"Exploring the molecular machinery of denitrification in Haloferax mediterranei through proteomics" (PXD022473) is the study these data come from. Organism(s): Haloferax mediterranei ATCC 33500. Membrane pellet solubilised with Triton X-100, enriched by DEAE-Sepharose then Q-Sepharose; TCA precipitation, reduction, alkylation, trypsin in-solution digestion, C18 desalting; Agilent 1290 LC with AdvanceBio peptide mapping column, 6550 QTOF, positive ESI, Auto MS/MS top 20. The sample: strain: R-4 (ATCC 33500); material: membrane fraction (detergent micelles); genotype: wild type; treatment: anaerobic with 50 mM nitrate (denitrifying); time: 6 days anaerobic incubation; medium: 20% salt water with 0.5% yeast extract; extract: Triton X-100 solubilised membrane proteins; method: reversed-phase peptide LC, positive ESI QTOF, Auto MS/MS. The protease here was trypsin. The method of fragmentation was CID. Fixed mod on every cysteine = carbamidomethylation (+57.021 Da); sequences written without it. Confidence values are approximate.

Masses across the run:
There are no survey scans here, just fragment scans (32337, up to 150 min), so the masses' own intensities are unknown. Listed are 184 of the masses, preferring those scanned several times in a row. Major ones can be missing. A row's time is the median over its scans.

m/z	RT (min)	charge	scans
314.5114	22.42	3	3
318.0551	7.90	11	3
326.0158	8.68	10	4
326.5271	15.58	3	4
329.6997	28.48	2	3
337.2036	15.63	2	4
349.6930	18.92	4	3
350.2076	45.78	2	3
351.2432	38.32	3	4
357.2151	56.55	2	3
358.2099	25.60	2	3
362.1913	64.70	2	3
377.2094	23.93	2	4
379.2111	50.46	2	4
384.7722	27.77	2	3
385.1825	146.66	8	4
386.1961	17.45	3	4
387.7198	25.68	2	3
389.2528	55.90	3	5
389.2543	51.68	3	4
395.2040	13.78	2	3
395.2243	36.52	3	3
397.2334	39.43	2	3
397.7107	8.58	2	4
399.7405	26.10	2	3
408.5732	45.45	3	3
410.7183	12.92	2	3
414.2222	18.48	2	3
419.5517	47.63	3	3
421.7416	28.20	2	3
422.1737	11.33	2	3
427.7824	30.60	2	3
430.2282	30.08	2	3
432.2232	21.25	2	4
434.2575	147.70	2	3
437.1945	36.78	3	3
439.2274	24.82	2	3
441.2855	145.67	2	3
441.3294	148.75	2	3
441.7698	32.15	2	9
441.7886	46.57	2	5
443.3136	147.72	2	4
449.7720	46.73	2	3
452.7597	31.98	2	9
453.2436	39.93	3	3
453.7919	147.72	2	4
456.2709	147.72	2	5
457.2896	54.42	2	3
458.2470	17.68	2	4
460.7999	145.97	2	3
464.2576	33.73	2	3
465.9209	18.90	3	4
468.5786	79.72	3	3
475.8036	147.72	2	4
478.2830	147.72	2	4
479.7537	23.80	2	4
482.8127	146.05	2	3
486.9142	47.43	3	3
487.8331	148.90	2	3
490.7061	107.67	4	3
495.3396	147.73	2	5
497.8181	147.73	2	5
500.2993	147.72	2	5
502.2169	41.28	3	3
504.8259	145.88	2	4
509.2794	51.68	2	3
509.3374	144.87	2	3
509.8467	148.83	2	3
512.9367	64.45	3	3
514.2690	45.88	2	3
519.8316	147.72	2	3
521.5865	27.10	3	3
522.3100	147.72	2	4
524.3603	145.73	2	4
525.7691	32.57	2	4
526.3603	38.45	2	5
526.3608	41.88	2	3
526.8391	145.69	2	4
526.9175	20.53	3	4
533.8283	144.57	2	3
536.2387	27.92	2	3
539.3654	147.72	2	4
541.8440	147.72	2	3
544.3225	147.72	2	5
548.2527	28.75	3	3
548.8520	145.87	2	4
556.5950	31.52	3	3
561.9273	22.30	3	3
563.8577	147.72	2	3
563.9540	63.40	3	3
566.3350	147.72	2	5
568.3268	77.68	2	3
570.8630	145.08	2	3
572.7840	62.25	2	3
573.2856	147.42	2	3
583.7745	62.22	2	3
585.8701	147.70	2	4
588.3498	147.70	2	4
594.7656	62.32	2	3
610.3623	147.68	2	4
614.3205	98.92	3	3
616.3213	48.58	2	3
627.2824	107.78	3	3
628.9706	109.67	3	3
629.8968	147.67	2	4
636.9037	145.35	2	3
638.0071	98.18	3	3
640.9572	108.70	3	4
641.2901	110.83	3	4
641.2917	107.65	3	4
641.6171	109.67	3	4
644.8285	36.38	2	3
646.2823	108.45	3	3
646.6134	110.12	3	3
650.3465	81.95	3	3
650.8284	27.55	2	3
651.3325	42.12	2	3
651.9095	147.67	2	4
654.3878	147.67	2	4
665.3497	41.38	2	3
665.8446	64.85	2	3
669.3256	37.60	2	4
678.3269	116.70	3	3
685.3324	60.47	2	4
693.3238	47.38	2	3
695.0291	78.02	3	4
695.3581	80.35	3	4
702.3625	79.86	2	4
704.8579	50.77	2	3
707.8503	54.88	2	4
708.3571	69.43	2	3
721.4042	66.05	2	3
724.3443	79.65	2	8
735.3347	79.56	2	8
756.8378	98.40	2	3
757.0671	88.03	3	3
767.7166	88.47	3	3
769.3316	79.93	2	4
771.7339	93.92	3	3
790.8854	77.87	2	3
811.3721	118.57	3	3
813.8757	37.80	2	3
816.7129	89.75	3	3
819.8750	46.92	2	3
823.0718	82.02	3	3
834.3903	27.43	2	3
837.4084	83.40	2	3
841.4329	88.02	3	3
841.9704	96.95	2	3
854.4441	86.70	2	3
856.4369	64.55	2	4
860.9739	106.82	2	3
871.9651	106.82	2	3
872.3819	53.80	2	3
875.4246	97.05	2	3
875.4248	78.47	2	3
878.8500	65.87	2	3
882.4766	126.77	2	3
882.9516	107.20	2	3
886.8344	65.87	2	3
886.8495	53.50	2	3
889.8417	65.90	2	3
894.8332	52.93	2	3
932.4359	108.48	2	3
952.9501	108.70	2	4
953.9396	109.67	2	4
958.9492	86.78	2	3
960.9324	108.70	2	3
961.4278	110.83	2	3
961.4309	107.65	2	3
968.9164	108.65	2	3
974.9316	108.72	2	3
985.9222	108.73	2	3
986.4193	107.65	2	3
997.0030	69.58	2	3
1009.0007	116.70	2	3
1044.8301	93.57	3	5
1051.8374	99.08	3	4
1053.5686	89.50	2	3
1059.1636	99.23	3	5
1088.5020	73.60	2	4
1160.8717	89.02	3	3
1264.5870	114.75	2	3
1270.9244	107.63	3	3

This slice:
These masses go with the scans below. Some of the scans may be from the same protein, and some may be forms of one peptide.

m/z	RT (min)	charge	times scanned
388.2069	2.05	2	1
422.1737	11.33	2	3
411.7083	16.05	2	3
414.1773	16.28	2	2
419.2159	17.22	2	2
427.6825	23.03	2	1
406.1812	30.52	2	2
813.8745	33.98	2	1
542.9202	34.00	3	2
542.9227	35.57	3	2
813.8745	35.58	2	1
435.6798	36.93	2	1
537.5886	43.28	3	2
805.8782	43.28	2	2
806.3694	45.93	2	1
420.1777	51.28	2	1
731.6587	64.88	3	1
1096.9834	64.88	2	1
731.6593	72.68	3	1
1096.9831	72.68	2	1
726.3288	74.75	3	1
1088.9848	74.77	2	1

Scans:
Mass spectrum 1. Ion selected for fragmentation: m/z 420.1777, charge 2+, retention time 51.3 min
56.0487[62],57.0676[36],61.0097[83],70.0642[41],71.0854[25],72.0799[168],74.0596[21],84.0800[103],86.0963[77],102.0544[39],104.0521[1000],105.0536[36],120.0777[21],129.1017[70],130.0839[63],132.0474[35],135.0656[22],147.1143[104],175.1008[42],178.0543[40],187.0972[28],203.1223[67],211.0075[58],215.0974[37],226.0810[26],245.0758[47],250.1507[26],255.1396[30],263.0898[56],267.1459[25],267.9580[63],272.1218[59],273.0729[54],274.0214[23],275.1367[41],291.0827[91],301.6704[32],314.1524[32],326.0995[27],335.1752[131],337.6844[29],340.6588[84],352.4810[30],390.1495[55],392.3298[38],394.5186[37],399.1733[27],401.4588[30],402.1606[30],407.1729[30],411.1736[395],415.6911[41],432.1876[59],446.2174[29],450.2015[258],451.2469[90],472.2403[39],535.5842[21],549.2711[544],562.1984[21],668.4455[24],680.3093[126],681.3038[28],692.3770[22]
Fragment annotation: y1 +K 147.1143, y3 +GM 335.1752, y4 +D 450.2015, y5 +V 549.2711, y5++ 275.1367, y6 +M 680.3093, y6++ 340.6588, b2 +(fo)-MM 291.0827, b3 +V 390.1495, b5 +DG 562.1984, y1-H2O 129.1017, y1-NH3 130.0839, y4-H2O 432.1876, b2-H2O 273.0729, a1 132.0474, a2 263.0898, prec-H2O++ 411.1736, int VDG 272.1218, immonium V 72.0799, immonium K-NH3 84.0800, immonium M 104.0521
Top hit: (fo)-MMVDGMK (medium, 80%)
Protein: PHA granule-associated protein PhaP (phaP, I3R9Z2), if the peptide is right

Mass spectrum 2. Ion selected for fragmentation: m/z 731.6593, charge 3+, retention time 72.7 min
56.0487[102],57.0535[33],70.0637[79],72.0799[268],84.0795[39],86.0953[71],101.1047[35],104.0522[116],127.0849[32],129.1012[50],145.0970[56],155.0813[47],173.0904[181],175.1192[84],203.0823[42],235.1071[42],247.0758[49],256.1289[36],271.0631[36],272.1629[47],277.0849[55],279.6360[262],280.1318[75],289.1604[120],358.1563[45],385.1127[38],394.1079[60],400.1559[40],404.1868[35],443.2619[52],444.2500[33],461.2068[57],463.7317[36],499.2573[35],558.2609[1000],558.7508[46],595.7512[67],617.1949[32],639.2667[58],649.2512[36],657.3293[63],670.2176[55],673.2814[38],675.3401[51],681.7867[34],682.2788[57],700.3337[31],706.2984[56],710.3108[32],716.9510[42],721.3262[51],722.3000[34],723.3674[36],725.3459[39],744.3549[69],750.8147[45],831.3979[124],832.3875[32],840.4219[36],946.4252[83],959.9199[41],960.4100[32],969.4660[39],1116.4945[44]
Fragment annotation: y1 +R 175.1192, y2 +N 289.1604, y3 +D 404.1868, y4 +G 461.2068, y5 +P 558.2609, y5++ 279.6360, y6 +V 657.3293, y7 +S 744.3549, y8 +S 831.3979, y9 +D 946.4252, y13++ 750.8147, b2 +TA 173.0904, b3 +V 272.1629, b4 +K(carb) 443.2619, b7 +SYF 840.4219, b8 +E 969.4660, b9 +M(ox) 1116.4945, b9++ 558.7508, b11++ +MD 681.7867, b2-H2O 155.0813, b6-H2O 675.3401, b11-NH3++ 673.2814, a2 145.0970, int MD 247.0758, int EM(ox) 277.0849, int M(ox)MD 394.1079, immonium P 70.0637, immonium V 72.0799, immonium M 104.0522
Top hit: TAVK(carb)SYFEM(ox)MDSSVPGDNR (fairly high, 85%)
Protein: PHA granule-associated protein PhaP (phaP, I3R9Z2)

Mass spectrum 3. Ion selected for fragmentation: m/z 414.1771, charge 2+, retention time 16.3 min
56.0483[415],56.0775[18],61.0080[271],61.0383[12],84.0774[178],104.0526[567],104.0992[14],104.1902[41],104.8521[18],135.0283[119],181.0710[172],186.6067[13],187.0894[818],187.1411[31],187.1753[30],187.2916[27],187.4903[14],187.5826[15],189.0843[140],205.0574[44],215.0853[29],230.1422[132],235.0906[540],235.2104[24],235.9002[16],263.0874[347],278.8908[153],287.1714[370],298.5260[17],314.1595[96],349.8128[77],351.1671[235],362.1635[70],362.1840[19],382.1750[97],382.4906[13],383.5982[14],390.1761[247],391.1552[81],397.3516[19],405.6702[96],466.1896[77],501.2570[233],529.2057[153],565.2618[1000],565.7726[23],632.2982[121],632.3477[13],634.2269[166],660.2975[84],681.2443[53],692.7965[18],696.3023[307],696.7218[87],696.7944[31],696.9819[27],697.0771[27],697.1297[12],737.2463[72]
Fragment annotation: y3 +GM(ox)K 351.1671, y4 +D 466.1896, y5 +V 565.2618, y6 +M 696.3023, b2 +MM 263.0874, b6 681.2443, y3-CH4SO 287.1714, a2 235.0906, prec-CH4SO++ 382.1750, immonium M 104.0526
Top hit: MMVDGM(ox)K (high, 99%)
Protein: PHA granule-associated protein PhaP (phaP, I3R9Z2)

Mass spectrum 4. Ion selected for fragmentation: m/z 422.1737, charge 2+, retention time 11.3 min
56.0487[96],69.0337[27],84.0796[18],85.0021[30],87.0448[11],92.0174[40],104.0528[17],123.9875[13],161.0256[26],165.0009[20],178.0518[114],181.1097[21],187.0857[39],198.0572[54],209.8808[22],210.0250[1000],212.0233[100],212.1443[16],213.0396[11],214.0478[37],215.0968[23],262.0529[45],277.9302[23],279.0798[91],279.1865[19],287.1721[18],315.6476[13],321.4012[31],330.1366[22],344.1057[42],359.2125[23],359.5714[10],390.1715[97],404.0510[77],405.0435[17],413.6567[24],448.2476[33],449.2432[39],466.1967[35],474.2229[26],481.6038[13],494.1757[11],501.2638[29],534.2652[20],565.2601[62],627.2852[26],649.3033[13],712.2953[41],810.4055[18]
Relative to scan 3, the neutral mass is about 15.99 Da heavier. Shared peaks include that scan's y4 and y5. Shifted by that mass: scan 3's b2 to 279.0798, y6 to 712.2953.
Fragment annotation: y4 466.1967, y5 +V 565.2601, y6 +M(ox) 712.2953, b2 +MM(ox) 279.0798, y3-CH4SO 287.1721, y5-CH4SO 501.2638, prec-NH3++ 413.6567, immonium K-NH3 84.0796, immonium M 104.0528
Top hit: MM(ox)VDGM(ox)K (fairly high, 85%)
Protein: PHA granule-associated protein PhaP (phaP, I3R9Z2)

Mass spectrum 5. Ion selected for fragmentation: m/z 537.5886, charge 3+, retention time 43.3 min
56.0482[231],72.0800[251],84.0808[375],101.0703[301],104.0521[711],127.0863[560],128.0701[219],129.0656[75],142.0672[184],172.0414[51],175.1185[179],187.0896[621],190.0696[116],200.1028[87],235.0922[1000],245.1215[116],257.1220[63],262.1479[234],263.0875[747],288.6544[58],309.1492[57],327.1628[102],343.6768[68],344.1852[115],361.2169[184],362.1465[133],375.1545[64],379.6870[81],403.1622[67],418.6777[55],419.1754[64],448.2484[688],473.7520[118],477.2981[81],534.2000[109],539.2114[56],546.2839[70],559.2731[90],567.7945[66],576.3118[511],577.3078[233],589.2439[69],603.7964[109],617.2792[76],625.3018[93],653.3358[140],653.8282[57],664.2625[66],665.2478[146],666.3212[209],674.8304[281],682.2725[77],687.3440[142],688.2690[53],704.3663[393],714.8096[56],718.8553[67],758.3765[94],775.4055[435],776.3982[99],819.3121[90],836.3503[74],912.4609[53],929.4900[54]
Fragment annotation: y1 +R 175.1185, y2 +S 262.1479, y3 +V 361.2169, y4 +S 448.2484, y5 +Q 576.3118, y5++ 288.6544, y6 +Q 704.3663, y7 +A 775.4055, y8++ +K(carb) 473.7520, y10++ +GM 567.7945, y11++ +D 625.3018, y12++ +V 674.8304, b2 +MM 263.0875, b5 +VDG 534.2000, b6 +M 665.2478, b7 +K(carb) 836.3503, b7++ 418.6777, y2-NH3 245.1215, y5-NH3 559.2731, y6-NH3 687.3440, y6-H2O++ 343.6768, y7-NH3 758.3765, y7-NH3++ 379.6870, y8-NH3 929.4900, y12-NH3++ 666.3212, b7-NH3 819.3121, a2 235.0922, int AQ 200.1028, int QQ 257.1220, int MVDG 403.1622, immonium V 72.0800, immonium Q 101.0703, immonium M 104.0521
Top hit: MMVDGMK(carb)AQQSVSR (fairly high, 90%)
Protein: PHA granule-associated protein PhaP (phaP, I3R9Z2)

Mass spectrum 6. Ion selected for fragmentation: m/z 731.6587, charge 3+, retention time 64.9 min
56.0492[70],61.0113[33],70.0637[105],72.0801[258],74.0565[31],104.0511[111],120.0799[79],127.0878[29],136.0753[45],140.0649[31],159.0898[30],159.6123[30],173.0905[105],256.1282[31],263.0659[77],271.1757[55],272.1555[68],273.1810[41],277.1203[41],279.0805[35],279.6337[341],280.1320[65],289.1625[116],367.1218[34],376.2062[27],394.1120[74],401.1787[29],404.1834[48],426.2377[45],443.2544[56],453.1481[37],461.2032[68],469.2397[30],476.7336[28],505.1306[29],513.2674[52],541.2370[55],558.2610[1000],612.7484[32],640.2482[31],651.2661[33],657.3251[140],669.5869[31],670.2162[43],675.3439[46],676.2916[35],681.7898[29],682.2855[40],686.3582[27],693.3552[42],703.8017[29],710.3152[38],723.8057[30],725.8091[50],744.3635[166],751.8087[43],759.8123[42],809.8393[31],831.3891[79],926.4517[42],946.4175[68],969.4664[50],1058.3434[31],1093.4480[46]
The same precursor as scan 2, but 8 min earlier. A modification may sit on another residue here, which would move the fragments between the two sites. The peaks in common include scan 2's y3, y4, y5, y5++, y6, y7, y8 and y9.
Fragment annotation: y2 +NR 289.1625, y3 +D 404.1834, y4 +G 461.2032, y5 +P 558.2610, y5++ 279.6337, y6 +V 657.3251, y7 +S 744.3635, y8 +S 831.3891, y9 +D 946.4175, y10 +M(ox) 1093.4480, y11++ +M 612.7484, b2 +TA 173.0905, b3 +V 272.1555, b4 +K(carb) 443.2544, b6 +SY 693.3552, b8 +FE 969.4664, b11++ +MM(ox)D 681.7898, y5-NH3 541.2370, b4-NH3 426.2377, b5-NH3 513.2674, b6-H2O 675.3439, b8-NH3++ 476.7336, b13-H2O++ 759.8123, b14-NH3++ 809.8393, prec-CH4SO+++ 710.3152, int M(ox)D 263.0659, int VK(carb) 271.1757, int MM(ox) 279.0805, immonium P 70.0637, immonium V 72.0801, immonium M 104.0511, immonium F 120.0799, immonium Y 136.0753, b11++ 13C 682.2855
Top hit: TAVK(carb)SYFEMM(ox)DSSVPGDNR (fairly high, 85%)
Protein: PHA granule-associated protein PhaP (phaP, I3R9Z2)

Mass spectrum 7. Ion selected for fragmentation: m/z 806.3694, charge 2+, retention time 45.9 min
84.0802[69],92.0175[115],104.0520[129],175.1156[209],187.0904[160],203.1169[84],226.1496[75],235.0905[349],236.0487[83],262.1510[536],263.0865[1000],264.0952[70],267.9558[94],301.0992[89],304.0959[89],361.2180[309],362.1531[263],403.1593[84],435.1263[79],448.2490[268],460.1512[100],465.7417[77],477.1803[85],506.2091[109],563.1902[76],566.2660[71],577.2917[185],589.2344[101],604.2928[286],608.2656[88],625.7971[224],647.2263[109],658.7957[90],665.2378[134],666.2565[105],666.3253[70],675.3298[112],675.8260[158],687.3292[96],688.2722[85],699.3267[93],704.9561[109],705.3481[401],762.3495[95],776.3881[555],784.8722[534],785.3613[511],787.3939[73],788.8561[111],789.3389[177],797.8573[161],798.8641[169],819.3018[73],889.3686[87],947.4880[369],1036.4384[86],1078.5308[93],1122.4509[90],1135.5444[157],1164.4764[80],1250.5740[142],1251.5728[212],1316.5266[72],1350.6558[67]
Fragment annotation: y1 +R 175.1156, y2 +S 262.1510, y3 +V 361.2180, y4 +S 448.2490, y9 1078.5308, y10 +G 1135.5444, y11 +D 1250.5740, y11++ 625.7971, y12++ +V 675.3298, b2 +MM 263.0865, b3 +V 362.1531, b4 +D 477.1803, b9 1036.4384, b10 +Q 1164.4764, y6-NH3 687.3292, y12-H2O++ 666.3253, a2 235.0905, prec-NH3++ 797.8573, int MVDG 403.1593, immonium M 104.0520, y12++ 13C 675.8260, y11 13C 1251.5728
Top hit: MMVDGM(ox)K(fo)AQQSVSR (very low, 35%) or MMVDGM(ox)KAQQS(fo)VSR (very low, 25%)
Protein: PHA granule-associated protein PhaP (phaP, I3R9Z2), if the peptide is right

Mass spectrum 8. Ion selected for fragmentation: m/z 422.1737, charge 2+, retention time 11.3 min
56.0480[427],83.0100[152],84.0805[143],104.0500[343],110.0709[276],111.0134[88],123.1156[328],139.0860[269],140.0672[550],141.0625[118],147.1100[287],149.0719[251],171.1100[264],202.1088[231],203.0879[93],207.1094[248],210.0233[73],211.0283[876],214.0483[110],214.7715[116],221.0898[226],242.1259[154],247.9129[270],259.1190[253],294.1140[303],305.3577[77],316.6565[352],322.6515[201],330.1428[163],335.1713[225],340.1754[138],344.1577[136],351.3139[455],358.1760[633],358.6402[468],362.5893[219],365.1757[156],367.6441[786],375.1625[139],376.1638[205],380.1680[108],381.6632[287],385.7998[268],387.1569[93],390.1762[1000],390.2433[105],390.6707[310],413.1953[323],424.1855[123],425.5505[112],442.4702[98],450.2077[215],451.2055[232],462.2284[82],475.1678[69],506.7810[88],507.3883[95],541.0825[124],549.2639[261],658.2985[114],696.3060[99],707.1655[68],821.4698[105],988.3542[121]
Fragment annotation: y1 +K 147.1100, y3 +GM 335.1713, y4 +D 450.2077, y5 +V 549.2639, y6 +M(ox) 696.3060, b3-CH4SO 330.1428, immonium K-NH3 84.0805, immonium M 104.0500
Top hit: M(ox)M(ox)VDGMK (fairly high, 90%)
Protein: PHA granule-associated protein PhaP (phaP, I3R9Z2)

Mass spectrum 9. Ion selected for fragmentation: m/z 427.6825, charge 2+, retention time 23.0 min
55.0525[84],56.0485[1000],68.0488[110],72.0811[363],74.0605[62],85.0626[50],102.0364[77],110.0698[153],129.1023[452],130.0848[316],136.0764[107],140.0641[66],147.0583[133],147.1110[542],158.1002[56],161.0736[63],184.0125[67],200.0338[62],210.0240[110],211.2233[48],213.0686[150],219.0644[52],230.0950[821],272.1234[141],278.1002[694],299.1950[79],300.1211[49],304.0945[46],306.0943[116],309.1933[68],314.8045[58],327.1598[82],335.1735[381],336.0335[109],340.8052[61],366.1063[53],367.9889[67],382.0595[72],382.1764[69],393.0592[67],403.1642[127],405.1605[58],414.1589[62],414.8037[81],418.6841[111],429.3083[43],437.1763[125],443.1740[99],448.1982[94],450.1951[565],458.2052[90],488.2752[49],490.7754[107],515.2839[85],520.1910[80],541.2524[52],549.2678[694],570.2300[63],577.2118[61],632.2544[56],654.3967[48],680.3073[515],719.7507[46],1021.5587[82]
Relative to scan 8, the neutral mass is about 11.02 Da heavier. The peaks in common include scan 8's y1, y3 and y5.
Fragment annotation: y1 +K 147.1110, y3 +GM 335.1735, y4 +D 450.1951, y5 +V 549.2678, y6 +M 680.3073, b2 +(carb)-MM 306.0943, b3 +V 405.1605, b4 +D 520.1910, b5 +G 577.2118, y1-H2O 129.1023, y1-NH3 130.0848, a1 147.0583, a2 278.1002, prec-H2O++ 418.6841, int VDG 272.1234, int DGM 304.0945, int MVDG 403.1642, immonium V 72.0811
Top hit: (carb)-MMVDGMK (fairly high, 85%)
Protein: PHA granule-associated protein PhaP (phaP, I3R9Z2)

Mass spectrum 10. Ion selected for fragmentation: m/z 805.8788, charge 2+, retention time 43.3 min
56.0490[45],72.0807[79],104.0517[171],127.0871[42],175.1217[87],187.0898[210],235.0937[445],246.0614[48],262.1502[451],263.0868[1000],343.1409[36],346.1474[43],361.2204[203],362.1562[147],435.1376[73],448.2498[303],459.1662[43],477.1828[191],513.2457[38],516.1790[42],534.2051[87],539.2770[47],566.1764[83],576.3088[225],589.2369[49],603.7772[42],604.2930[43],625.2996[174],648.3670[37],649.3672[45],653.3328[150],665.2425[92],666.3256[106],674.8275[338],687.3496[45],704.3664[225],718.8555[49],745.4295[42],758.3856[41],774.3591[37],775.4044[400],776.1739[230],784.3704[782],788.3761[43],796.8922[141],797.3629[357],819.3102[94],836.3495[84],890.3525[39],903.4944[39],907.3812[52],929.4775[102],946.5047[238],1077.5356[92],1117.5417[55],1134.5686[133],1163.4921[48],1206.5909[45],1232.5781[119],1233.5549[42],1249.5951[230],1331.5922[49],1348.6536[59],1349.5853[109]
The same neutral mass as scan 5, at another charge and at about the same time. Recurring here: that scan's y2, y3, y4, y5, y6, y7, y11++ and y12++.
Fragment annotation: y1 +R 175.1217, y2 +S 262.1502, y3 +V 361.2204, y4 +S 448.2498, y5 +Q 576.3088, y6 +Q 704.3664, y7 +A 775.4044, y8 +K(carb) 946.5047, y9 +M 1077.5356, y9++ 539.2770, y10 +G 1134.5686, y11 +D 1249.5951, y11++ 625.2996, y12 +V 1348.6536, y12++ 674.8275, b2 +MM 263.0868, b3 +V 362.1562, b4 +D 477.1828, b5 +G 534.2051, b6 +M 665.2425, b7 +K(carb) 836.3495, b8 +A 907.3812, b10 +QQ 1163.4921, b12 +SV 1349.5853, y6-NH3 687.3496, y7-NH3 758.3856, y8-NH3 929.4775, y10-NH3 1117.5417, y11-NH3 1232.5781, y12-NH3++ 666.3256, b4-H2O 459.1662, b7-NH3 819.3102, b8-NH3 890.3525, b12-H2O 1331.5922, a2 235.0937, prec-NH3++ 797.3629, immonium V 72.0807, immonium M 104.0517
Top hit: MMVDGMK(carb)AQQSVSR (fairly high, 90%)
Protein: PHA granule-associated protein PhaP (phaP, I3R9Z2)

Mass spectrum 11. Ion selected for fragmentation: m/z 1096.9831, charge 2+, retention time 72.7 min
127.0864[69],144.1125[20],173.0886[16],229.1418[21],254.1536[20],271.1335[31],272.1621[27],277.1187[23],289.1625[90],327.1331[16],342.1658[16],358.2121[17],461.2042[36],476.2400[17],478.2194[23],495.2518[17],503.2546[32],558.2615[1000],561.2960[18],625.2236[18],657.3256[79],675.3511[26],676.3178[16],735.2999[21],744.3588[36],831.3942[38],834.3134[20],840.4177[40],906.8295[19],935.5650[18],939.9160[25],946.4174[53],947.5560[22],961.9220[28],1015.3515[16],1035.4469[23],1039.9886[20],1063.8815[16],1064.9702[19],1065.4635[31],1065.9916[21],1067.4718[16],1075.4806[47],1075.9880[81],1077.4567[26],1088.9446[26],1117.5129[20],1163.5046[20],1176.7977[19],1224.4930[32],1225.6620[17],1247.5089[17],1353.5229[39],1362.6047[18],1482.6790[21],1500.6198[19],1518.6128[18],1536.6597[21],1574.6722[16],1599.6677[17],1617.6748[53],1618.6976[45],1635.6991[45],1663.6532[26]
Same neutral mass as scan 6, in a different charge state, but 8 min later. A modification may sit on another residue here, which would move the fragments between the two sites. Shared peaks include that scan's b3, y2, y4, y5, y6, y7, y8 and y9.
Fragment annotation: y2 +NR 289.1625, y4 +GD 461.2042, y5 +P 558.2615, y6 +V 657.3256, y7 +S 744.3588, y8 +S 831.3942, y9 +D 946.4174, y10 +M 1077.4567, y11 +M(ox) 1224.4930, y12 +E 1353.5229, y13 +F 1500.6198, y14 +Y 1663.6532, b3 +TAV 272.1621, b7 840.4177, b13 1536.6597, b14 +V 1635.6991, y14-CH4SO 1599.6677, b3-H2O 254.1536, b6-H2O 675.3511, b6-NH3 676.3178, b13-H2O 1518.6128, b14-H2O 1617.6748, b14-NH3 1618.6976, int FE 277.1187
Top hit: TAVK(carb)SYFEM(ox)MDSSVPGDNR (medium, 80%)
Protein: PHA granule-associated protein PhaP (phaP, I3R9Z2), if the peptide is right

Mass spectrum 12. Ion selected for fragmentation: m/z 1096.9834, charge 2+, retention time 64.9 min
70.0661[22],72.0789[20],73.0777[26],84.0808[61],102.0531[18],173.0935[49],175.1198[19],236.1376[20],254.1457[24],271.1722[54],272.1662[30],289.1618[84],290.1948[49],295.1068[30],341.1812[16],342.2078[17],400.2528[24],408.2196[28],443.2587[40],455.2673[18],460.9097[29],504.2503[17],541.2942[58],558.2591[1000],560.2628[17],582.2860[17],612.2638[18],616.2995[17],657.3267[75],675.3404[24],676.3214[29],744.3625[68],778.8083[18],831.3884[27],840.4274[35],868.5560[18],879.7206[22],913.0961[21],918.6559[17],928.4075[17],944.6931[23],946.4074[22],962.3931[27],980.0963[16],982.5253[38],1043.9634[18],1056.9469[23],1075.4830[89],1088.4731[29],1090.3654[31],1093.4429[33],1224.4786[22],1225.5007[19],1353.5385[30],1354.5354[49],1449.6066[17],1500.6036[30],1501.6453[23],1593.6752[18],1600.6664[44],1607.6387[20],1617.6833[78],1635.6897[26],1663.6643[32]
The same neutral mass as scan 6, in a different charge state and at about the same time. The peaks in common include that scan's b4, y2, y5, y6, y7, y8, y9 and y10.
Fragment annotation: y1 +R 175.1198, y2 +N 289.1618, y5 +PGD 558.2591, y6 +V 657.3267, y7 +S 744.3625, y8 +S 831.3884, y9 +D 946.4074, y10 +M(ox) 1093.4429, y11 +M 1224.4786, y12 +E 1353.5385, y13 +F 1500.6036, y14 +Y 1663.6643, b2 +TA 173.0935, b4 +VK(carb) 443.2587, b7 +SYF 840.4274, b12 1449.6066, b14 +SV 1635.6897, y9-H2O 928.4075, b3-H2O 254.1457, b6-H2O 675.3404, b6-NH3 676.3214, b14-H2O 1617.6833, prec-NH3++ 1088.4731, int SVPG 341.1812, immonium P 70.0661, immonium V 72.0789, immonium E 102.0531, y12 13C 1354.5354
Top hit: TAVK(carb)SYFEMM(ox)DSSVPGDNR (medium, 75%) or TAVK(carb)SYFEM(ox)MDSSVPGDNR (very low, 10%)
Protein: PHA granule-associated protein PhaP (phaP, I3R9Z2)

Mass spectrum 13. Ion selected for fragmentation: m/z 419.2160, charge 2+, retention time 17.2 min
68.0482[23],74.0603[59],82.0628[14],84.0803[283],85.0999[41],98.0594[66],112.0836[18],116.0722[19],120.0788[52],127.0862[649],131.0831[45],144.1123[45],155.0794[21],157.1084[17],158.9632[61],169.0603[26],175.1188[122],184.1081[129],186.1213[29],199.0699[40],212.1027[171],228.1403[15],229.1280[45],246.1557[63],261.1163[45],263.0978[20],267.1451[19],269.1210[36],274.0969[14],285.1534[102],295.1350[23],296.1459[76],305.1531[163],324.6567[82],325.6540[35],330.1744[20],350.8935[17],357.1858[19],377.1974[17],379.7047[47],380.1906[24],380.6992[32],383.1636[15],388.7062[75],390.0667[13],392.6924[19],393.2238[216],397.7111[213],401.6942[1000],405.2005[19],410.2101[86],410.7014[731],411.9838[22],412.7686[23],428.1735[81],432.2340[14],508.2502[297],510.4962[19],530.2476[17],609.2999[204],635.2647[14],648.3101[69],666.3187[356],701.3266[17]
Fragment annotation: y1 +R 175.1188, y2 +A 246.1557, y3 +F 393.2238, y4 +D 508.2502, y5 +T 609.2999, y5++ 305.1531, y6 +G 666.3187, b2 +K(carb)G 229.1280, b3 +T 330.1744, y1-H2O 157.1084, y5-H2O++ 296.1459, y6-H2O 648.3101, y6-H2O++ 324.6567, b2-NH3 212.1027, b4-NH3 428.1735, a1 144.1123, prec-H2O++ 410.2101, prec-NH3++ 410.7014, immonium T 74.0603, immonium F 120.0788
Top hit: K(carb)GTDFAR (medium, 80%) or (carb)-KGTDFAR (very low, 5%)
Protein: PHA granule-associated protein PhaP (phaP, I3R9Z2)

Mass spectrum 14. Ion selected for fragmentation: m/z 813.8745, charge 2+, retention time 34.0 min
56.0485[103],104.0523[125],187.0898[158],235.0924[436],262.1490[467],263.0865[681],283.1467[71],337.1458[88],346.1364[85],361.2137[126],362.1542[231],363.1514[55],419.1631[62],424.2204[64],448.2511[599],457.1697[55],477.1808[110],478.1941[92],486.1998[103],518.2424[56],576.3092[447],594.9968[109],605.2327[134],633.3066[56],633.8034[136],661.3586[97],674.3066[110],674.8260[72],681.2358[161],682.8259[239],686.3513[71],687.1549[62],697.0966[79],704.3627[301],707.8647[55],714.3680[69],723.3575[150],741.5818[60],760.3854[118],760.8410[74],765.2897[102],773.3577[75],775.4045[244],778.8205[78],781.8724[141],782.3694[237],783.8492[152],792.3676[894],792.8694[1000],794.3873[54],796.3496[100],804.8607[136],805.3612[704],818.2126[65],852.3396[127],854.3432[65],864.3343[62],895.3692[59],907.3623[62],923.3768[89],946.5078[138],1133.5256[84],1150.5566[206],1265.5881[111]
Relative to scan 5, this peptide measures about 15.99 Da heavier. The peaks in common include that scan's b2, y2, y3, y4, y5, y6 and y7. Shifted by that mass, divided by the ion's charge: that scan's b6 to 681.2358, b7 to 852.3396, y11++ to 633.3066, y12++ to 682.8259.
Fragment annotation: y2 +SR 262.1490, y3 +V 361.2137, y4 +S 448.2511, y5 +Q 576.3092, y6 +Q 704.3627, y7 +A 775.4045, y8 +K(carb) 946.5078, y10 +GM(ox) 1150.5566, y11 +D 1265.5881, y11++ 633.3066, y12++ +V 682.8259, b2 +MM 263.0865, b3 +V 362.1542, b4 +D 477.1808, b6 +GM(ox) 681.2358, b7 +K(carb) 852.3396, b8 +A 923.3768, y6-H2O 686.3513, y10-NH3 1133.5256, b12-H2O++ 674.3066, a2 235.0924, prec-CH4SO++ 781.8724, prec-H2O++ 804.8607, prec-NH3++ 805.3612, immonium M 104.0523, prec-CH4SO++ 13C 782.3694
Top hit: MMVDGM(ox)K(carb)AQQSVSR (fairly high, 90%)
Protein: PHA granule-associated protein PhaP (phaP, I3R9Z2)

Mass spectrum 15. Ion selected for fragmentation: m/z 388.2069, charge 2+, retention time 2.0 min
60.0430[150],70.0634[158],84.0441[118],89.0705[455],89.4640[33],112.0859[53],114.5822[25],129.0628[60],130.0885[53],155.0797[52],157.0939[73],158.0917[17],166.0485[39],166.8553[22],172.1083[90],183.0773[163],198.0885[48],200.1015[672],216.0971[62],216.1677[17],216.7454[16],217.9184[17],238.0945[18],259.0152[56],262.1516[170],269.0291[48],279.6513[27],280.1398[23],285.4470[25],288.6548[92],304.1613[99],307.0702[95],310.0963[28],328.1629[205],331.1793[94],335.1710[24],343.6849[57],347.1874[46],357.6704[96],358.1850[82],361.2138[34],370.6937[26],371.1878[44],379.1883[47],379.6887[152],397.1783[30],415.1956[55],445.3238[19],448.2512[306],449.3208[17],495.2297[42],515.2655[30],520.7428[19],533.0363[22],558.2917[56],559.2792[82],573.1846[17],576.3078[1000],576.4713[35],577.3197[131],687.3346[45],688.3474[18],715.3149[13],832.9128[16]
Compared with scan 10, the neutral mass is about 835.34 Da lighter. Shared peaks include that scan's y2, y3, y4 and y5.
Fragment annotation: y2 +SR 262.1516, y3 +V 361.2138, y4 +S 448.2512, y5 +Q 576.3078, y5++ 288.6548, b2 +AQ 200.1015, b3 +Q 328.1629, b4 +S 415.1956, y1-NH3 158.0917, y5-H2O 558.2917, y5-NH3 559.2792, y5-H2O++ 279.6513, y5-NH3++ 280.1398, y6-NH3 687.3346, y6-H2O++ 343.6849, b2-NH3 183.0773, b4-H2O 397.1783, a2 172.1083, prec-NH3++ 379.6887, int QS-H2O 198.0885, int QS 216.0971, immonium S 60.0430, immonium Q-NH3 84.0441, immonium R-NH3 112.0859
Top hit: AQQSVSR (fairly high, 95%)
Protein: PHA granule-associated protein PhaP (phaP, I3R9Z2)

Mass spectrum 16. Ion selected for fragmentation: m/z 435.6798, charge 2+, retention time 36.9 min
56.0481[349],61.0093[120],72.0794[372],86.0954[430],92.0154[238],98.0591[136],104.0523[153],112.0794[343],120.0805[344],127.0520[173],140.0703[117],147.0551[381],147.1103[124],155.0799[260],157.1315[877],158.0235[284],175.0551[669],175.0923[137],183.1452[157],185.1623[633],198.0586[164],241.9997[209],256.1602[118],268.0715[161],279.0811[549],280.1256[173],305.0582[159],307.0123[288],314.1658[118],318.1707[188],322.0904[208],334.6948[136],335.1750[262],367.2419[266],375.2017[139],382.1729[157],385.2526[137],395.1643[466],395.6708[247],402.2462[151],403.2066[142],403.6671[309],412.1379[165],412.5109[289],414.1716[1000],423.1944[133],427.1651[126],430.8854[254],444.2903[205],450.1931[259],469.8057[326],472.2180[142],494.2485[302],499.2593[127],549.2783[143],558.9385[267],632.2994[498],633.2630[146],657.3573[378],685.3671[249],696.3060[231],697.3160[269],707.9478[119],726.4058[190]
Against scan 9, this peptide measures about 15.99 Da heavier. Shared peaks include scan 9's y1, y3, y4 and y5. Moved by the same mass: scan 9's b2 to 322.0904, y6 to 696.3060.
Fragment annotation: y1 +K 147.1103, y3 +GM 335.1750, y4 +D 450.1931, y5 +V 549.2783, y6 +M(ox) 696.3060, b1 +(carb)-M 175.0551, b2 +M(ox) 322.0904, prec-NH3++ 427.1651, immonium V 72.0794, immonium M 104.0523
Top hit: (carb)-MM(ox)VDGMK (low, 60%)
Protein: PHA granule-associated protein PhaP (phaP, I3R9Z2), if the peptide is right

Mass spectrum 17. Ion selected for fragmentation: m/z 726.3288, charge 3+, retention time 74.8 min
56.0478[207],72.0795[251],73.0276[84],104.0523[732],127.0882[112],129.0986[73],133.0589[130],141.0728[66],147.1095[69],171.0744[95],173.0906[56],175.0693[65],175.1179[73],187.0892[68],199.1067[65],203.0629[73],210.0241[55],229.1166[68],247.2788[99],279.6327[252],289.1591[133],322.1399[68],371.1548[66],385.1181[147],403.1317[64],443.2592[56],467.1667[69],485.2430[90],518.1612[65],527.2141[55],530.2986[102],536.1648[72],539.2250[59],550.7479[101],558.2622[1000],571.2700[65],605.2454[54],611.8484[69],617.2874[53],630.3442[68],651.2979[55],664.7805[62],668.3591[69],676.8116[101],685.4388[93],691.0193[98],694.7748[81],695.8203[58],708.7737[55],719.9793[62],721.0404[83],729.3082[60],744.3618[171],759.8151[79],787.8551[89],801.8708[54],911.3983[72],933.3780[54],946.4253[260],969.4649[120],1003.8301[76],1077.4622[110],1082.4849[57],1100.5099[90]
Relative to scan 6, this peptide measures about 15.99 Da lighter. Shared peaks include that scan's b2, b4, b8, y2, y5, y5++, y7 and y9. Shifted by that mass: that scan's y10 to 1077.4622.
Fragment annotation: y1 +R 175.1179, y2 +N 289.1591, y5 +PGD 558.2622, y5++ 279.6327, y7 +SV 744.3618, y9 +DS 946.4253, y10 +M 1077.4622, y10++ 539.2250, b2 +TA 173.0906, b4 +VK(carb) 443.2592, b5 +S 530.2986, b8 +YFE 969.4649, b8++ 485.2430, b9 +M 1100.5099, b9++ 550.7479, b9-H2O 1082.4849, b11-H2O++ 664.7805, int SS 175.0693, int SYFE 527.2141, immonium V 72.0795, immonium M 104.0523
Top hit: TAVK(carb)SYFEMMDSSVPGDNR (medium, 80%)
Protein: PHA granule-associated protein PhaP (phaP, I3R9Z2), if the peptide is right

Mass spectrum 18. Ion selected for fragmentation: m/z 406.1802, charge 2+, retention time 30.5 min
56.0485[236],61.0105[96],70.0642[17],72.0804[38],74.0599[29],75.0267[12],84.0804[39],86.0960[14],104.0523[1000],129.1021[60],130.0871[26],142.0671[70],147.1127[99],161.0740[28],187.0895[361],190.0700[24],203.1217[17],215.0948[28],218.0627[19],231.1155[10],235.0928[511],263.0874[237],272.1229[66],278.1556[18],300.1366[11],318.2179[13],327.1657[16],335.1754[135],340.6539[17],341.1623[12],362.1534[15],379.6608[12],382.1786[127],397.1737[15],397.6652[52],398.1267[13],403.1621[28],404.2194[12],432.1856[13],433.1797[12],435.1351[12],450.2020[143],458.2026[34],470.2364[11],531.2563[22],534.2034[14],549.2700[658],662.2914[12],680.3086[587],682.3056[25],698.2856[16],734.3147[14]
Compared with scan 3, this peptide measures about 15.99 Da lighter. The peaks in common include scan 3's b2. Moved by the same mass: scan 3's y3 to 335.1754, y4 to 450.2020, y5 to 549.2700, y6 to 680.3086.
Fragment annotation: y1 +K 147.1127, y2 +M 278.1556, y3 +G 335.1754, y4 +D 450.2020, y5 +V 549.2700, y6 +M 680.3086, y6++ 340.6539, b2 +MM 263.0874, b3 +V 362.1534, b5 +DG 534.2034, y1-H2O 129.1021, y1-NH3 130.0871, y4-H2O 432.1856, y4-NH3 433.1797, y5-H2O 531.2563, y6-H2O 662.2914, a2 235.0928, prec-H2O++ 397.1737, prec-NH3++ 397.6652, int MV-CO 203.1217, int MV 231.1155, int VDG 272.1229, int MVDG 403.1621, immonium V 72.0804, immonium K-NH3 84.0804, immonium M 104.0523
Top hit: MMVDGMK (high, 99%)
Protein: PHA granule-associated protein PhaP (phaP, I3R9Z2)

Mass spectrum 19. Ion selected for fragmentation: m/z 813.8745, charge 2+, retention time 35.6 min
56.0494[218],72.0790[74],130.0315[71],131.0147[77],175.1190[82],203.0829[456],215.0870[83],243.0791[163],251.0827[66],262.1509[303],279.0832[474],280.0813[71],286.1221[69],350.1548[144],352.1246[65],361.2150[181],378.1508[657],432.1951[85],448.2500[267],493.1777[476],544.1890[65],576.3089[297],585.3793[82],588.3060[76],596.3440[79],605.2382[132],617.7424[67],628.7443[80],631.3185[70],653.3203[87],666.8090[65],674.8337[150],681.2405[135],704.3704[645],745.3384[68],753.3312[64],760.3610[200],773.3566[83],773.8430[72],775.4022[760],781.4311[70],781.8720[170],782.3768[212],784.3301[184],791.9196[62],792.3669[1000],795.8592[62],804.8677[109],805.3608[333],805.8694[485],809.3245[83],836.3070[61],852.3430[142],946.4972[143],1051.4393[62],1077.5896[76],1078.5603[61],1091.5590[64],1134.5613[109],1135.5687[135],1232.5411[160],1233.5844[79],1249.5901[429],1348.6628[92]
Same precursor as scan 14, but 2 min later. A modification may sit on another residue here, which would move the fragments between the two sites. The peaks in common include that scan's b7, y2, y3, y4, y5, y6, y7 and y8.
Fragment annotation: y1 +R 175.1190, y2 +S 262.1509, y3 +V 361.2150, y4 +S 448.2500, y5 +Q 576.3089, y6 +Q 704.3704, y7 +A 775.4022, y8 +K(carb) 946.4972, y10 +GM 1134.5613, y11 +D 1249.5901, y12 +V 1348.6628, y12++ 674.8337, b2 +M(ox)M 279.0832, b3 +V 378.1508, b4 +D 493.1777, b6 +GM 681.2405, b7 +K(carb) 852.3430, b9 +AQ 1051.4393, a3 350.1548, prec-CH4SO++ 781.8720, prec-H2O++ 804.8677, prec-NH3++ 805.3608, immonium V 72.0790, prec-CH4SO++ 13C 782.3768, prec-NH3++ 13C 805.8694, y10 13C 1135.5687
Top hit: M(ox)MVDGMK(carb)AQQSVSR (medium, 75%) or MM(ox)VDGMK(carb)AQQSVSR (very low, 15%)
Protein: PHA granule-associated protein PhaP (phaP, I3R9Z2)

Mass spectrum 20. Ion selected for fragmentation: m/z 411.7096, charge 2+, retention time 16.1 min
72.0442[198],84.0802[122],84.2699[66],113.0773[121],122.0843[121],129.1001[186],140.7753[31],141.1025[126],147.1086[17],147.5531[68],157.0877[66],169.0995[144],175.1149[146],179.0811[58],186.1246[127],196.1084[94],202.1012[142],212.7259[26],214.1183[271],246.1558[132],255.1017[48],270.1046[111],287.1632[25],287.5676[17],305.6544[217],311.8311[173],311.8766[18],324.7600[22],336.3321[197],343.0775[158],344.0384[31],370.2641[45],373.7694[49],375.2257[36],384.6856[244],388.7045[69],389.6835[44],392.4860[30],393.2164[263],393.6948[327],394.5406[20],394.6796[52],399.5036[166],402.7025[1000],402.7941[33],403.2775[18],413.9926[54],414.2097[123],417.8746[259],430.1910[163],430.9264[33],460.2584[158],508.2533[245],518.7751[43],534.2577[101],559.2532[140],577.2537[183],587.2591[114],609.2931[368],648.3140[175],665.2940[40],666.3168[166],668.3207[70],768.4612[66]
Fragment annotation: y1 +R 175.1149, y2 +A 246.1558, y3 +F 393.2164, y4 +D 508.2533, y5 +T 609.2931, y6 +G 666.3168, b2 +(fo)-KG 214.1183, b4 +TD 430.1910, b5 +F 577.2537, y6-H2O 648.3140, b2-H2O 196.1084, b5-H2O 559.2532, a1 129.1001, a2 186.1246, prec-H2O++ 402.7025, immonium K-NH3 84.0802
Top hit: (fo)-KGTDFAR (low, 60%) or K(fo)GTDFAR (very low, 30%)
Protein: PHA granule-associated protein PhaP (phaP, I3R9Z2)

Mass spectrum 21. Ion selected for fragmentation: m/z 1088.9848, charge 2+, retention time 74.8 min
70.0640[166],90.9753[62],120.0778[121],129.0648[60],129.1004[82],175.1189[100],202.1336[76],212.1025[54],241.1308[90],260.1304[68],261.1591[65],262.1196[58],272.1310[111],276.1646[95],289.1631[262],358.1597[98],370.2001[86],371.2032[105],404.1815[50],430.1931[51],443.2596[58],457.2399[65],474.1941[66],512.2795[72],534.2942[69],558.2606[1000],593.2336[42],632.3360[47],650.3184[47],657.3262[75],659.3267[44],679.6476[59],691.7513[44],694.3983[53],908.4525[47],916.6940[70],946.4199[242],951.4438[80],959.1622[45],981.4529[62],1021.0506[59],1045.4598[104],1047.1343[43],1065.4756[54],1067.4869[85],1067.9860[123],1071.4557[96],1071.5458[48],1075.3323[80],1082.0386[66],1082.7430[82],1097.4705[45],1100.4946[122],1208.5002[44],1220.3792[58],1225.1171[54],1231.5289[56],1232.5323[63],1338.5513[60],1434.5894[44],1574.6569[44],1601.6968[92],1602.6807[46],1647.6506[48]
Against scan 6, this peptide measures about 16.00 Da lighter. Shared peaks include that scan's b4, y2, y3, y5, y6 and y9.
Fragment annotation: y1 +R 175.1189, y2 +N 289.1631, y3 +D 404.1815, y5 +PG 558.2606, y6 +V 657.3262, y9 +DSS 946.4199, y11 +MM 1208.5002, y14 +YFE 1647.6506, y17++ +VKS 981.4529, b4 443.2596, b9 1100.4946, b10 +M 1231.5289, y2-NH3 272.1310, b5-H2O 512.2795, b8-H2O 951.4438, b14-H2O 1601.6968, b14-NH3 1602.6807, immonium P 70.0640, b10 13C 1232.5323
Top hit: (carb)-TAVKSYFEMMDSSVPGDNR (low, 50%) or TAVK(carb)SYFEMMDSSVPGDNR (very low, 10%)
Protein: PHA granule-associated protein PhaP (phaP, I3R9Z2), if the peptide is right

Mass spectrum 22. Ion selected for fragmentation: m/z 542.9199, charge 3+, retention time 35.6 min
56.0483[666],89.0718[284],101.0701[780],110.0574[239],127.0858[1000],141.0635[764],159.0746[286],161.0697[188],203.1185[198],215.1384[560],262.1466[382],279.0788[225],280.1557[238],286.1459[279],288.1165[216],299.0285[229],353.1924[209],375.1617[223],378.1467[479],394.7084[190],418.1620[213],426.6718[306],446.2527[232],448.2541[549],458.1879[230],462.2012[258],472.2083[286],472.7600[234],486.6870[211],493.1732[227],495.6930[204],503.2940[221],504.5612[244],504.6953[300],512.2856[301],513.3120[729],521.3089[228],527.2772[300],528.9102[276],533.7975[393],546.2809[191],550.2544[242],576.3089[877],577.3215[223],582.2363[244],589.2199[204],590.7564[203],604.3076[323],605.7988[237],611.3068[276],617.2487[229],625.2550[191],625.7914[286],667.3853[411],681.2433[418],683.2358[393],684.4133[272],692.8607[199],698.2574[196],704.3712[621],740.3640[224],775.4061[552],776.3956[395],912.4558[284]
The same neutral mass as scan 14, at another charge, but 2 min later. A modification may sit on another residue here, which would move the fragments between the two sites. The peaks in common include scan 14's b6, y2, y4, y5, y6 and y7.
Fragment annotation: y2 +SR 262.1466, y4 +SV 448.2541, y5 +Q 576.3089, y6 +Q 704.3712, y7 +A 775.4061, y13++ 740.3640, b2 +M(ox)M 279.0788, b3 +V 378.1467, b4 +D 493.1732, b6 +GM 681.2433, b7++ +K(carb) 426.6718, b8++ +A 462.2012, b7-NH3++ 418.1620, b11-NH3++ 625.2550, immonium Q 101.0701
Top hit: M(ox)MVDGMK(carb)AQQSVSR (medium, 65%) or MM(ox)VDGMK(carb)AQQSVSR (very low, 25%)
Protein: PHA granule-associated protein PhaP (phaP, I3R9Z2)

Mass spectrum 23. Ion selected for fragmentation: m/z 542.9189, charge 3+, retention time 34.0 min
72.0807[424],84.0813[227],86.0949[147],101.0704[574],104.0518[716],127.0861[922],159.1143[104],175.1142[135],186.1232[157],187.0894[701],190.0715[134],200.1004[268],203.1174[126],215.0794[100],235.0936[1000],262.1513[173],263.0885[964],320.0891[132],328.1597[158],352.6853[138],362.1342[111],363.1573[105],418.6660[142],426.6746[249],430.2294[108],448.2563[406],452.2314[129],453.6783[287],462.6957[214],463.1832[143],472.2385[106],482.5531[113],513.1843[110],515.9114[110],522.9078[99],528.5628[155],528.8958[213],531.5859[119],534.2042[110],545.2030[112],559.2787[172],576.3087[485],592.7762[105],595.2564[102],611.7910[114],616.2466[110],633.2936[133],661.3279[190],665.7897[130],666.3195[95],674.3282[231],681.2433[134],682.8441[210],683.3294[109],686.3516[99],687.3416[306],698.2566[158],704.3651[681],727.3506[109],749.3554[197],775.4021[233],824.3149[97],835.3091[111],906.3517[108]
The same neutral mass as scan 14, in a different charge state and at about the same time. Recurring here: scan 14's b2, b6, y2, y4, y5, y6, y7 and y11++.
Fragment annotation: y2 +SR 262.1513, y4 +SV 448.2563, y5 +Q 576.3087, y6 +Q 704.3651, y6++ 352.6853, y7 +A 775.4021, y11++ 633.2936, y12++ +V 682.8441, b2 +MM 263.0885, b5 +VDG 534.2042, b6 +M(ox) 681.2433, b7++ +K(carb) 426.6746, y5-NH3 559.2787, y6-H2O 686.3516, y6-NH3 687.3416, y12-NH3++ 674.3282, b7-NH3 835.3091, b8-NH3 906.3517, b8-NH3++ 453.6783, a2 235.0936, int DGM(ox) 320.0891, int AQQ 328.1597, immonium V 72.0807, immonium Q 101.0704, immonium M 104.0518
Top hit: MMVDGM(ox)K(carb)AQQSVSR (fairly high, 90%)
Protein: PHA granule-associated protein PhaP (phaP, I3R9Z2)

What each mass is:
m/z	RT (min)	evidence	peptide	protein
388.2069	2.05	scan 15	AQQSVSR	phaP
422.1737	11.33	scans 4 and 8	M(ox)M(ox)VDGMK	phaP
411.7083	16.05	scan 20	(fo)-KGTDFAR (site uncertain)	phaP
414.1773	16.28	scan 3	MMVDGM(ox)K	phaP
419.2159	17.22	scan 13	K(carb)GTDFAR (site uncertain)	phaP
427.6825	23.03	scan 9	(carb)-MMVDGMK	phaP
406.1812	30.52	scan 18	MMVDGMK	phaP
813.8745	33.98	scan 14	MMVDGM(ox)K(carb)AQQSVSR	phaP
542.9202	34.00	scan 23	MMVDGM(ox)K(carb)AQQSVSR	phaP
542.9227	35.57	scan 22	M(ox)MVDGMK(carb)AQQSVSR (site uncertain)	phaP
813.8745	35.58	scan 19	M(ox)MVDGMK(carb)AQQSVSR (site uncertain)	phaP
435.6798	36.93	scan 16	(carb)-MM(ox)VDGMK (uncertain)	phaP, if the peptide is right
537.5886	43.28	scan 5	MMVDGMK(carb)AQQSVSR	phaP
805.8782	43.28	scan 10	MMVDGMK(carb)AQQSVSR	phaP
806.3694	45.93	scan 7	MMVDGM(ox)K(fo)AQQSVSR (only a guess)	phaP, if the peptide is right
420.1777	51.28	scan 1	(fo)-MMVDGMK (uncertain)	phaP, if the peptide is right
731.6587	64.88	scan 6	TAVK(carb)SYFEMM(ox)DSSVPGDNR	phaP
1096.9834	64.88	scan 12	TAVK(carb)SYFEMM(ox)DSSVPGDNR (site uncertain)	phaP
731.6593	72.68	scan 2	TAVK(carb)SYFEM(ox)MDSSVPGDNR	phaP
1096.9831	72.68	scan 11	TAVK(carb)SYFEM(ox)MDSSVPGDNR (uncertain)	phaP, if the peptide is right
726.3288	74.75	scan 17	TAVK(carb)SYFEMMDSSVPGDNR (uncertain)	phaP, if the peptide is right
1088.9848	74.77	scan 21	(carb)-TAVKSYFEMMDSSVPGDNR (uncertain)	phaP, if the peptide is right

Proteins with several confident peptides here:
- Scans 2, 3, 4, 5, 6, 8, 9, 10, 12, 13, 14, 15, 18, 19, 20, 22 and 23: 5 peptides of PHA granule-associated protein PhaP (phaP, I3R9Z2). These scans cover residues 39-78 of its 154 residues. Scans 1, 7, 11, 16, 17 and 21 may belong here too.